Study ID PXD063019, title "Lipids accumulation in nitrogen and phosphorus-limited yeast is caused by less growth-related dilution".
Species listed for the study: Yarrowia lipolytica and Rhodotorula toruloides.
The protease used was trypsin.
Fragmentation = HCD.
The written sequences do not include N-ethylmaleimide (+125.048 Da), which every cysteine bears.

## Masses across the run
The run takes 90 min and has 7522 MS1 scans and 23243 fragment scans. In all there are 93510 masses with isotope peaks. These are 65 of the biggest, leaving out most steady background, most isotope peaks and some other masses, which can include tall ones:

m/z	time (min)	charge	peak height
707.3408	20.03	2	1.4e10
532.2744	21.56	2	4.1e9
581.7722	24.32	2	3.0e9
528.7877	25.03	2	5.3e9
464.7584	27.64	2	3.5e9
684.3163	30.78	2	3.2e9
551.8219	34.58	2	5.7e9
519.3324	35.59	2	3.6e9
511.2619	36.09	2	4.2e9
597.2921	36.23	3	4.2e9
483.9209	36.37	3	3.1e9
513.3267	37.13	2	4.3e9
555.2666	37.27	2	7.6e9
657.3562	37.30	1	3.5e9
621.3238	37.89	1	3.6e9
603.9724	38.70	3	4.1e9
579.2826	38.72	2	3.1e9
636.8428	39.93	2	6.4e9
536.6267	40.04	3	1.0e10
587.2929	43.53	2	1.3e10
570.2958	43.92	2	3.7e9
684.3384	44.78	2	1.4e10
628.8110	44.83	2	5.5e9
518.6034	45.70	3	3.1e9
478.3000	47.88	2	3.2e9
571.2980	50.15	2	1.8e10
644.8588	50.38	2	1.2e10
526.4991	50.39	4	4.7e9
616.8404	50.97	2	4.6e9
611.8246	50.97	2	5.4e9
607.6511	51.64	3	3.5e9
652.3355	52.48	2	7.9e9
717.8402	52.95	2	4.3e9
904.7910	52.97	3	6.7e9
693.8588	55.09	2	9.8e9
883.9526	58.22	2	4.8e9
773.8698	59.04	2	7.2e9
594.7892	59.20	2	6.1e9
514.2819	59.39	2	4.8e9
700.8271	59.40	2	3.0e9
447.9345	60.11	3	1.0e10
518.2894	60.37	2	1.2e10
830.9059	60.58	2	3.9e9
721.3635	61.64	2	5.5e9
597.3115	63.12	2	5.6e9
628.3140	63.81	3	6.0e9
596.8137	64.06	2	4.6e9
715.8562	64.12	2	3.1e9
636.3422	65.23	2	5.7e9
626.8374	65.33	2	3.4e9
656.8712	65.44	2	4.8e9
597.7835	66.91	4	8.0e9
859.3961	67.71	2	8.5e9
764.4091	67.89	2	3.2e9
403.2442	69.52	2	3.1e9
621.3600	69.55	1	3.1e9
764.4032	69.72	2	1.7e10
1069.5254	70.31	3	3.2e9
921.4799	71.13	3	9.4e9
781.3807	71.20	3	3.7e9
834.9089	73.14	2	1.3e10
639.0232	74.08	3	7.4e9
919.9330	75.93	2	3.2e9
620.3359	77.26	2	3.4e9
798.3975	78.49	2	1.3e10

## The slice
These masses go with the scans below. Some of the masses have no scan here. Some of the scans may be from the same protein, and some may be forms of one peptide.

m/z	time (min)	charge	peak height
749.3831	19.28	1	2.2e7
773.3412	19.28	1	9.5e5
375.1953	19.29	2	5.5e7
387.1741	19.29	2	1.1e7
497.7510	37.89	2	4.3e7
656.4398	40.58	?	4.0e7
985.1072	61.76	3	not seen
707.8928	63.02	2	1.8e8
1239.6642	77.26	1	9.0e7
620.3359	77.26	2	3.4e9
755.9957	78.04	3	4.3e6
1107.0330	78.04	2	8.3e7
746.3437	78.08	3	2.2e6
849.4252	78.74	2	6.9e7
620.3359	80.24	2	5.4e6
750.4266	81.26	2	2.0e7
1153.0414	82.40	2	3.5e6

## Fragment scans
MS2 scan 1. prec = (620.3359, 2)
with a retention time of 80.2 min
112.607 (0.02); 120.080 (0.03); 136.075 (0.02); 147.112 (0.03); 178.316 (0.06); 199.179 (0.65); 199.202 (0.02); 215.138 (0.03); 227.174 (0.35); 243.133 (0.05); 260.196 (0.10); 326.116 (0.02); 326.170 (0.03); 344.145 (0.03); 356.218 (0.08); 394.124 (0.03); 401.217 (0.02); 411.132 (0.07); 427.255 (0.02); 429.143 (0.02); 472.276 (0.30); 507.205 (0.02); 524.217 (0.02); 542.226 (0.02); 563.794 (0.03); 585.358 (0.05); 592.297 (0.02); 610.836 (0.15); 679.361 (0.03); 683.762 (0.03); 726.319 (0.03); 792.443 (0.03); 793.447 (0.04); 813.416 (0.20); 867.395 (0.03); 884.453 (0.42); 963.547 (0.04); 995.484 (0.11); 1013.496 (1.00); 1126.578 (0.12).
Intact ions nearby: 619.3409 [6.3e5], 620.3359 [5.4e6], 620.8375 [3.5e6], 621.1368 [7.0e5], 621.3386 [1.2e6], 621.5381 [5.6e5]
Proposed sequence: LLEACLPDLK
Confidence: very strong
Fragment matches: 147.112: y1, 199.179: a2, 215.138: internal-LE-CO, 227.174: b2, 243.133: internal-LE, 260.196: y2, 326.170: internal-LPD, 356.218: b3, 411.132: internal-EAC-H2O, 427.255: b4, 429.143: internal-EAC, 472.276: y4, 542.226: internal-LEAC, 563.794: y9++, 585.358: y5, 813.416: y6, 884.453: y7, 995.484: y8-H2O, 1013.496: y8, 1126.578: y9

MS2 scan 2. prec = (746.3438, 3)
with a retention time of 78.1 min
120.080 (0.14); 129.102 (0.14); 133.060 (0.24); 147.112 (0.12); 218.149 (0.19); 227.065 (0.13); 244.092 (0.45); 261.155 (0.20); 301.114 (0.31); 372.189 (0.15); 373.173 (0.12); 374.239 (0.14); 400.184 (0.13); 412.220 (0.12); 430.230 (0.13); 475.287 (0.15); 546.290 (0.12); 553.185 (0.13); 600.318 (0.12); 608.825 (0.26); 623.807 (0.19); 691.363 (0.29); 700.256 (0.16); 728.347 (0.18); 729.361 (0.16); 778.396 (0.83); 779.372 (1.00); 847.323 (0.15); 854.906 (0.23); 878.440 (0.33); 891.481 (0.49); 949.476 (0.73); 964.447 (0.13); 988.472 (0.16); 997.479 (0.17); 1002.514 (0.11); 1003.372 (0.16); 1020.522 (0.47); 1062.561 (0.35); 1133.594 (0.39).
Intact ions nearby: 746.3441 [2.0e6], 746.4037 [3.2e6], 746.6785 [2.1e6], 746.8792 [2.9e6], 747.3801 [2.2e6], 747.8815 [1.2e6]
Proposed sequence: DQGVEFFSSPVELSSEGTVAK, carrying an aluminium ion in place of three protons (+23.958 Da) at an undetermined site
Confidence: strong
Fragment matches: 120.080: imm. F, 129.102: y1-H2O, 147.112: y1, 218.149: y2, 227.065: b2-NH3, 244.092: b2, 301.114: b3, 372.189: a4, 400.184: b4, 475.287: y5, 553.185: b5, 600.318: y12-NH3++, 608.825: y12++, 691.363: y7, 700.256: b6, 778.396: y8, 847.323: b7, 891.481: y9, 988.472: y19-H2O++, 997.479: y19++, 1002.514: y10-H2O, 1003.372: b9-H2O, 1020.522: y10

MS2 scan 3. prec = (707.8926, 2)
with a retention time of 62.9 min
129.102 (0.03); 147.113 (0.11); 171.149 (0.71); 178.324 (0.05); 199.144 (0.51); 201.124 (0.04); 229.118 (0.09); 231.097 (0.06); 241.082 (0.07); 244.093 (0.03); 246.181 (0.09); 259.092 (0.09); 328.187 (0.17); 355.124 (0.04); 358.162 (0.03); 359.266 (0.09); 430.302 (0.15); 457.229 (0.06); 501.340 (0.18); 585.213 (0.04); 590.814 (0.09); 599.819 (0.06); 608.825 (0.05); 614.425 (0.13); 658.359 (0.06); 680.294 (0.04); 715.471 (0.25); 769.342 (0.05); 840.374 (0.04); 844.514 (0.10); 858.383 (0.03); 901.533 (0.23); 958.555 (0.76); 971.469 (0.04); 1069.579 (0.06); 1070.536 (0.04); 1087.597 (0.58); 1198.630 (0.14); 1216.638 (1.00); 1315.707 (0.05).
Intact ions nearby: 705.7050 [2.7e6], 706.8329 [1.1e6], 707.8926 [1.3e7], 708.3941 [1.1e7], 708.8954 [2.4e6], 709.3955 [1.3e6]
Proposed sequence: VVEQ(deam)GGETLAALVK
Confidence: very strong
Fragment matches: 129.102: y1-H2O, 147.113: y1, 171.149: a2, 199.144: b2, 201.124: internal-VE-CO, 229.118: internal-VE, 231.097: internal-ET, 241.082: internal-EQ(deam)-H2O, 244.093: internal-Q(deam)GG, 246.181: y2, 259.092: internal-EQ(deam), 328.187: b3, 358.162: internal-VEQ(deam), 359.266: y3, 430.302: y4, 457.229: b4, 501.340: y5, 599.819: y12-H2O++, 608.825: y12++, 614.425: y6, 658.359: y13++, 715.471: y7, 844.514: y8, 901.533: y9, 958.555: y10, 1069.579: y11-H2O, 1087.597: y11, 1198.630: y12-H2O, 1216.638: y12, 1315.707: y13

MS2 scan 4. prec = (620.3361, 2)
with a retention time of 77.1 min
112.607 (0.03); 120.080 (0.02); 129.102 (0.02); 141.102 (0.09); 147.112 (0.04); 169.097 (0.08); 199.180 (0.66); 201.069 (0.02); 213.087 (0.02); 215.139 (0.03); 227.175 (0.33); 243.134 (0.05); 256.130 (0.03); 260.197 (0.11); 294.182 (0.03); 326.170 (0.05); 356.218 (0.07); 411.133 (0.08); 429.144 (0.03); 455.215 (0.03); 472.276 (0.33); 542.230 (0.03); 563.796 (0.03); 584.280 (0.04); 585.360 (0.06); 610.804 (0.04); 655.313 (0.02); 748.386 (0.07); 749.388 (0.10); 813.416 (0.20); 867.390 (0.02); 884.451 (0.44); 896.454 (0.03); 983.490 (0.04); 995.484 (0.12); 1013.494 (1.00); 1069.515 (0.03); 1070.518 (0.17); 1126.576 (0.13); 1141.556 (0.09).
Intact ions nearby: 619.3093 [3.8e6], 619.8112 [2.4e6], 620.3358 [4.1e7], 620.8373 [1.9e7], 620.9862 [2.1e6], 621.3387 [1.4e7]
Same precursor as scan 1, but 3 min earlier. Recurring here: scan 1's y2, y4, y5, y6, y7, y8, y9 and y9++.
Proposed sequence: LLEACLPDLK
Confidence: very strong
Fragment matches: 129.102: y1-H2O, 147.112: y1, 199.180: a2, 213.087: internal-PD, 215.139: internal-LE-CO, 227.175: b2, 243.134: internal-LE, 260.197: y2, 326.170: internal-LPD, 356.218: b3, 411.133: internal-EAC-H2O, 429.144: internal-EAC, 472.276: y4, 542.230: internal-LEAC, 563.796: y9++, 585.360: y5, 655.313: b5, 813.416: y6, 884.451: y7, 995.484: y8-H2O, 1013.494: y8, 1126.576: y9

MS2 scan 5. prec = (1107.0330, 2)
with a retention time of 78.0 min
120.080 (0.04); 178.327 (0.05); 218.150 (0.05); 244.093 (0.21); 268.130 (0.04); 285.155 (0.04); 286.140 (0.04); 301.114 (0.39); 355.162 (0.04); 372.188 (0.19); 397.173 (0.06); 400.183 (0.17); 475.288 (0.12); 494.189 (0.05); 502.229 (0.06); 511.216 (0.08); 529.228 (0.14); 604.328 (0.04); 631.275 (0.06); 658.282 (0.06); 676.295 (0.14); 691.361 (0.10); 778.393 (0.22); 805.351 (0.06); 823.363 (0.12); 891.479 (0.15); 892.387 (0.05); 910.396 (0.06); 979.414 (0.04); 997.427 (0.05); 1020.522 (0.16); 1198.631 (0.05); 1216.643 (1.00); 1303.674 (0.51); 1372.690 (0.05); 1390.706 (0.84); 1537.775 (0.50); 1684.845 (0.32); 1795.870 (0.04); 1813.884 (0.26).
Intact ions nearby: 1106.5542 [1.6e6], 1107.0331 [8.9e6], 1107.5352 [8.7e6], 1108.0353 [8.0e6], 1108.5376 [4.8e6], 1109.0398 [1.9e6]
Relative to scan 2, this peptide measures about 23.96 Da lighter. Shared peaks include that scan's b3, b4, y2, y5, y7, y8, y9 and y10. Shifted by that mass: that scan's b5 to 529.228, b6 to 676.295, b7 to 823.363.
Proposed sequence: DQGVEFFSSPVELSSEGTVAK
Confidence: very strong
Fragment matches: 120.080: imm. F, 218.150: y2, 244.093: b2, 268.130: internal-GVE-H2O, 285.155: internal-QGV, 286.140: internal-GVE, 301.114: b3, 372.188: a4, 400.183: b4, 475.288: y5, 511.216: b5-H2O, 529.228: b5, 604.328: y6, 658.282: b6-H2O, 676.295: b6, 691.361: y7, 778.393: y8, 805.351: b7-H2O, 823.363: b7, 891.479: y9, 892.387: b8-H2O, 910.396: b8, 979.414: b9-H2O, 997.427: b9, 1020.522: y10, 1198.631: y12-H2O, 1216.643: y12, 1303.674: y13, 1372.690: y14-H2O, 1390.706: y14, 1537.775: y15, 1684.845: y16, 1795.870: y17-H2O, 1813.884: y17

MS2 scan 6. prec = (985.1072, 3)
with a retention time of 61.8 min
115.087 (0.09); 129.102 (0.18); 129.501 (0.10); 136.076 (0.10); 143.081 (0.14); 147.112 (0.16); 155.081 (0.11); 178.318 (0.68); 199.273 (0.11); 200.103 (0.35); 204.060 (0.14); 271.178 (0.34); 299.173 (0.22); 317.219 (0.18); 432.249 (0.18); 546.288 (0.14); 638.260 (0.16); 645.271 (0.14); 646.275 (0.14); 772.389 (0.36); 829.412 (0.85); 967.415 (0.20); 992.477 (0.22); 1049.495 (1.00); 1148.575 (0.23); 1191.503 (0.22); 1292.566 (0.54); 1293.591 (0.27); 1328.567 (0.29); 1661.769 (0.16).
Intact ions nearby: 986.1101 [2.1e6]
Proposed sequence: AAGVAADVGHCNTPSTCVGYGPENDGLK
Confidence: very strong
Fragment matches: 115.087: a2, 129.102: y1-H2O, 136.076: imm. Y, 143.081: b2, 147.112: y1, 155.081: internal-GP, 200.103: b3, 271.178: a4, 299.173: b4, 317.219: y3, 432.249: y4, 546.288: y5, 772.389: y7, 829.412: y8, 992.477: y9, 1049.495: y10, 1148.575: y11, 1191.503: b12, 1292.566: b13, 1661.769: y15

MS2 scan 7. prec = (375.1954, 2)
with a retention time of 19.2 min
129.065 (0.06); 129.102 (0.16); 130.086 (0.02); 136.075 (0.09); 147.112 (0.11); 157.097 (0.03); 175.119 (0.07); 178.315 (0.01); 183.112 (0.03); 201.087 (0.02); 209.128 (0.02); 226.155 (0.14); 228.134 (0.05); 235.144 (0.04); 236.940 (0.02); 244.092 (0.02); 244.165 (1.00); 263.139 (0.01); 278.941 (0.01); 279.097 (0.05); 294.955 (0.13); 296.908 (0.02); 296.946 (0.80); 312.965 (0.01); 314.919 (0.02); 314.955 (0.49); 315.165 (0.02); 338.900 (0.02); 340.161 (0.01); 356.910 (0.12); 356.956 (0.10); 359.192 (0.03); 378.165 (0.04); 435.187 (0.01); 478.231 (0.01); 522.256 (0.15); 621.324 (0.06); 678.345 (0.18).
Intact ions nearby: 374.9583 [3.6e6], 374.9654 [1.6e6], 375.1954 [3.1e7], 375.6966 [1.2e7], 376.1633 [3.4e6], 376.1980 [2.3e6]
Proposed sequence: AGVYDPK
Confidence: very strong
Fragment matches: 129.065: b2, 129.102: y1-H2O, 130.086: y1-NH3, 136.075: imm. Y, 147.112: y1, 157.097: internal-GV, 226.155: y2-H2O, 228.134: b3, 235.144: internal-VY-CO, 244.165: y2, 263.139: internal-VY, 279.097: internal-YD, 359.192: y3, 378.165: internal-VYD, 435.187: internal-GVYD, 522.256: y4, 621.324: y5, 678.345: y6

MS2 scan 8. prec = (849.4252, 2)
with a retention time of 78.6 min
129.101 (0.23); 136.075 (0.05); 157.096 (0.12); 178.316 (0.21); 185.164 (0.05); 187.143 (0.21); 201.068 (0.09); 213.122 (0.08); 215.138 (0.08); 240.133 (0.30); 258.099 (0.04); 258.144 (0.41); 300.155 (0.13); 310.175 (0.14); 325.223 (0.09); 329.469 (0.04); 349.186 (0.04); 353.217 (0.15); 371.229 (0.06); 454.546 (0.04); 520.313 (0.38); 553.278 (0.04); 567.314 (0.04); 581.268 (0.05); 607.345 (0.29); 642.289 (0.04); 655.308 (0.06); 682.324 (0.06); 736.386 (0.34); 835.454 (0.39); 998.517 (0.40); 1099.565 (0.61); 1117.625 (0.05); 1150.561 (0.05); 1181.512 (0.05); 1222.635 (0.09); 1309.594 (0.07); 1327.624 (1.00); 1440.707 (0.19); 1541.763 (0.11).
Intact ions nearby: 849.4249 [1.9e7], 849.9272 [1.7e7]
Proposed sequence: GVTLCTYVESPLYK
Confidence: very strong
Fragment matches: 129.101: a2, 136.075: imm. Y, 157.096: b2, 187.143: internal-TL-CO, 215.138: internal-TL, 240.133: b3-H2O, 258.144: b3, 310.175: y2, 353.217: b4-H2O, 371.229: b4, 520.313: y4, 581.268: b5-H2O, 607.345: y5, 655.308: y10-H2O++, 682.324: b6-H2O, 736.386: y6, 835.454: y7, 998.517: y8, 1099.565: y9, 1327.624: y10, 1440.707: y11, 1541.763: y12

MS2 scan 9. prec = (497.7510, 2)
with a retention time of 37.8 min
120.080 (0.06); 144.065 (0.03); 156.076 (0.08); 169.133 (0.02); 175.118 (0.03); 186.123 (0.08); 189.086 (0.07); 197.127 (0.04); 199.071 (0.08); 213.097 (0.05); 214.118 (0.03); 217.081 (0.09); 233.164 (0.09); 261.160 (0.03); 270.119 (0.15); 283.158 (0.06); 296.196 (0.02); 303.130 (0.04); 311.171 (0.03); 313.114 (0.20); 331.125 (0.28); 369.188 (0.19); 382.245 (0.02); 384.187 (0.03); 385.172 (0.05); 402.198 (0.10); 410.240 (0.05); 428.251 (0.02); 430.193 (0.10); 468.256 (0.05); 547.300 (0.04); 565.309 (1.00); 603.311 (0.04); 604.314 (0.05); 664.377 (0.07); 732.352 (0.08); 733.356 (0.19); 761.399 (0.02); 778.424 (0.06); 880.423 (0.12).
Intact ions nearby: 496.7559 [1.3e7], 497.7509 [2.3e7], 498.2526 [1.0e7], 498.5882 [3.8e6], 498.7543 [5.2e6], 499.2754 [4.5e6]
Proposed sequence: DTNVPVVGGH
Confidence: very strong
Fragment matches: 156.076: y1, 169.133: internal-VP-CO, 186.123: internal-NV-CO, 189.086: a2, 197.127: internal-VP, 199.071: b2-H2O, 213.097: y2, 214.118: internal-NV, 217.081: b2, 270.119: y3, 283.158: y6++, 296.196: internal-VPV, 303.130: a3, 311.171: internal-NVP, 313.114: b3-H2O, 331.125: b3, 369.188: y4, 402.198: a4, 410.240: internal-NVPV, 430.193: b4, 468.256: y5, 565.309: y6, 664.377: y7, 761.399: y8-NH3, 778.424: y8

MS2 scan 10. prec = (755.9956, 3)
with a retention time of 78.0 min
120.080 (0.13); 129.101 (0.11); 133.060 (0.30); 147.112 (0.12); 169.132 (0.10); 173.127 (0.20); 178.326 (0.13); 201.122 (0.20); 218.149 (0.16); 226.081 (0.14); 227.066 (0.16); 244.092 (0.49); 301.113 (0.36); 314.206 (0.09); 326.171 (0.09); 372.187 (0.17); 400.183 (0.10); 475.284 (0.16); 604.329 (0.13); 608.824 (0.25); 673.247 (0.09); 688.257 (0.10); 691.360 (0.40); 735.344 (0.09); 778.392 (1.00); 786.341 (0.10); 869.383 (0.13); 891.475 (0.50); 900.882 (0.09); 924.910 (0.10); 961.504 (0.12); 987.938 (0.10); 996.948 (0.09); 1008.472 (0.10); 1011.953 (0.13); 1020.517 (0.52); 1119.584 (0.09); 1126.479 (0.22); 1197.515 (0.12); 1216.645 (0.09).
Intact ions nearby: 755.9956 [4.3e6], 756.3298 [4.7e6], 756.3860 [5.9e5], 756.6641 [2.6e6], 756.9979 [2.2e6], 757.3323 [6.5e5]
Relative to scan 5, this peptide measures about 52.91 Da heavier. Recurring here: scan 5's y2, y5, y6, y7, y8, y9, y10 and y12.
Proposed sequence: DQGVEFFSSPVELSSEGTVAK with an iron(III) ion in place of three protons (+52.911 Da); the site is not settled
Confidence: strong
Fragment matches: 120.080: imm. F, 129.101: y1-H2O, 147.112: y1, 201.122: y2-NH3, 218.149: y2, 226.081: b2-H2O, 227.066: b2-NH3, 244.092: b2, 301.113: b3, 326.171: internal-PVE, 372.187: a4, 400.183: b4, 475.284: y5, 604.329: y6, 608.824: y12++, 691.360: y7, 778.392: y8, 891.475: y9, 1011.953: y19++, 1020.517: y10, 1119.584: y11, 1216.645: y12

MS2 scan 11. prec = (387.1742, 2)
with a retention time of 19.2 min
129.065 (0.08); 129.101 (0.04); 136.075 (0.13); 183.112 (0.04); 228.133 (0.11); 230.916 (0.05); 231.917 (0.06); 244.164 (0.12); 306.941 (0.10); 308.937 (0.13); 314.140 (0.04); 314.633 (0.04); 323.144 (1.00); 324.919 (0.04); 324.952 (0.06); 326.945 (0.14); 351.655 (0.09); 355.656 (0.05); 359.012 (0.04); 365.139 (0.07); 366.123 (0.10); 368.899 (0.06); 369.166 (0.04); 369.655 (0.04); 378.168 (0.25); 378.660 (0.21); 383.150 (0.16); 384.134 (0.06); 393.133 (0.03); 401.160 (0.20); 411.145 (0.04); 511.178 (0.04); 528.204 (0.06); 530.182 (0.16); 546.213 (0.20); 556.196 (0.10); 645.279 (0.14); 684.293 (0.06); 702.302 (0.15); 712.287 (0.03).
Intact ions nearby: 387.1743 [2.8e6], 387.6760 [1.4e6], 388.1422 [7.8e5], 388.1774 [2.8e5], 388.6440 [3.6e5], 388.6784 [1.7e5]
Against scan 7, this peptide measures about 23.96 Da heavier. The peaks in common include scan 7's b2, b3 and y2. Moved by the same mass: scan 7's y3 to 383.150, y4 to 546.213, y5 to 645.279, y6 to 702.302.
Proposed sequence: AGVYDPK, carrying an aluminium ion in place of three protons (+23.958 Da) at an undetermined site
Confidence: strong
Fragment matches: 129.065: b2, 129.101: y1-H2O, 136.075: imm. Y, 228.133: b3, 244.164: y2, 314.140: y5-H2O++, 314.633: y5-NH3++, 323.144: y5++, 351.655: y6++, 365.139: y3-H2O, 366.123: y3-NH3, 378.168: p-H2O++, 378.660: p-NH3++, 383.150: y3, 528.204: y4-H2O, 530.182: b5, 546.213: y4, 645.279: y5, 684.293: y6-H2O, 702.302: y6

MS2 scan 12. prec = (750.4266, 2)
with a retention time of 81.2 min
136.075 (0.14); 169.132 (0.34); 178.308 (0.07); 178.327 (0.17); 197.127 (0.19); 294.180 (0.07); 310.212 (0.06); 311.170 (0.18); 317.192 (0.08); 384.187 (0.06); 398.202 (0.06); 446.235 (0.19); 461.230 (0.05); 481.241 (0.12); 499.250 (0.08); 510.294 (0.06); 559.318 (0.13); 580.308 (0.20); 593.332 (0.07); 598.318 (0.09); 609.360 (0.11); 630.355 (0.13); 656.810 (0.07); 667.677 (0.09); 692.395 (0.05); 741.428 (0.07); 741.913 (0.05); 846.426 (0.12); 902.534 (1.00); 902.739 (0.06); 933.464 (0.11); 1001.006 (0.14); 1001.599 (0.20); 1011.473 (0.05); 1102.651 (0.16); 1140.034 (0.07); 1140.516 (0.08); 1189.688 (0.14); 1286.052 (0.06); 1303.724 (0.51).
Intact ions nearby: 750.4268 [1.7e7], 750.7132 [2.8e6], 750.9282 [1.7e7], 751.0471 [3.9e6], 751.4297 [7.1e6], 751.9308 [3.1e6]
Proposed sequence: PVNSTVPIVAEVFK
Confidence: very strong
Fragment matches: 169.132: a2, 197.127: b2, 294.180: y2, 310.212: internal-VPI, 311.170: b3, 398.202: b4, 481.241: b5-H2O, 499.250: b5, 510.294: internal-PIVAE, 580.308: b6-H2O, 593.332: y5, 598.318: b6, 609.360: internal-PIVAEV, 692.395: y6, 741.913: p-NH3++, 902.534: y8, 1001.599: y9, 1102.651: y10, 1189.688: y11, 1303.724: y12

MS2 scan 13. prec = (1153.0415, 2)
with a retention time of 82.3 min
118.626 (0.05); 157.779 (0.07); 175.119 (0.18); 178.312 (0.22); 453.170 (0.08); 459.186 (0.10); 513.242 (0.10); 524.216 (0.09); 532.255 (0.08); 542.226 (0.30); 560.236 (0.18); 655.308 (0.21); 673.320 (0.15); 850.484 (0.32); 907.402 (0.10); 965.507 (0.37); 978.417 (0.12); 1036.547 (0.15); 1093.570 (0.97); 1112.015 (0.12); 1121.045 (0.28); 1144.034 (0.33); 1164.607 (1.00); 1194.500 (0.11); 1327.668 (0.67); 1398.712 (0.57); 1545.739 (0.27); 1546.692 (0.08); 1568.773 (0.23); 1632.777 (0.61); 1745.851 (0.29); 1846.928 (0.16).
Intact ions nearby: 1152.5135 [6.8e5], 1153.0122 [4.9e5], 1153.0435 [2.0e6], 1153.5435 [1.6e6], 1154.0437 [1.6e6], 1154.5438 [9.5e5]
Proposed sequence: DGAGSATLSM(ox)AYAGADFTNSLLR
Confidence: very strong
Fragment matches: 175.119: y1, 459.186: b6, 542.226: b7-H2O, 560.236: b7, 655.308: b8-H2O, 673.320: b8, 850.484: y7, 965.507: y8, 978.417: b11, 1036.547: y9, 1093.570: y10, 1121.045: p-CH4SO++, 1144.034: p-H2O++, 1164.607: y11, 1194.500: b13-H2O, 1327.668: y12, 1398.712: y13, 1545.739: y14, 1568.773: y15-CH4SO, 1632.777: y15, 1745.851: y16, 1846.928: y17

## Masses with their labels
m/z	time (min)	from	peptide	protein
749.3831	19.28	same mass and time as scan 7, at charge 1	AGVYDPK	malate dehydrogenase (A0A0K3CQJ5)
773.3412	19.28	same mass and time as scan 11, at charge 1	AGVYDPK with an aluminium ion in place of three protons (+23.958 Da); the site is not settled	malate dehydrogenase (A0A0K3CQJ5)
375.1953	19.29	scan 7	AGVYDPK	malate dehydrogenase (A0A0K3CQJ5)
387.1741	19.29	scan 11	AGVYDPK and an aluminium ion in place of three protons (+23.958 Da), position not fixed by the fragments	malate dehydrogenase (A0A0K3CQJ5)
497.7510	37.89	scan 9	DTNVPVVGGH	malate dehydrogenase (A0A0K3CQJ5)
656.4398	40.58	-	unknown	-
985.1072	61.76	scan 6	AAGVAADVGHCNTPSTCVGYGPENDGLK	malate dehydrogenase (A0A0K3CQJ5)
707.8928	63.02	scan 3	VVEQ(deam)GGETLAALVK	malate dehydrogenase (A0A0K3CQJ5)
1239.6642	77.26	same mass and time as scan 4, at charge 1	LLEACLPDLK	malate dehydrogenase (A0A0K3CQJ5)
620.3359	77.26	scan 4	LLEACLPDLK	malate dehydrogenase (A0A0K3CQJ5)
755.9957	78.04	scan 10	DQGVEFFSSPVELSSEGTVAK, carrying an iron(III) ion in place of three protons (+52.911 Da) at an undetermined site	malate dehydrogenase (A0A0K3CQJ5)
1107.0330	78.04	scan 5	DQGVEFFSSPVELSSEGTVAK	malate dehydrogenase (A0A0K3CQJ5)
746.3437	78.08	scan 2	DQGVEFFSSPVELSSEGTVAK + an aluminium ion in place of three protons (+23.958 Da) (site open)	malate dehydrogenase (A0A0K3CQJ5)
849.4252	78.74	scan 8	GVTLCTYVESPLYK	malate dehydrogenase (A0A0K3CQJ5)
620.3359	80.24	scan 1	LLEACLPDLK	malate dehydrogenase (A0A0K3CQJ5)
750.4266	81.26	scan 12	PVNSTVPIVAEVFK	malate dehydrogenase (A0A0K3CQJ5)
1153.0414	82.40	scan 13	DGAGSATLSM(ox)AYAGADFTNSLLR	malate dehydrogenase (A0A0K3CQJ5)

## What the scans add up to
- Scans 1, 2, 3, 4, 5, 6, 7, 8, 9, 10, 11, 12 and 13: 9 peptides of malate dehydrogenase (FGENESH: predicted gene_15.109, A0A0K3CQJ5). These scans cover residues 2145-2172, 2228-2241, 2243-2249, 2276-2285, 2303-2316, 2330-2352, 2359-2393 and 2407-2416 of its 2428 residues.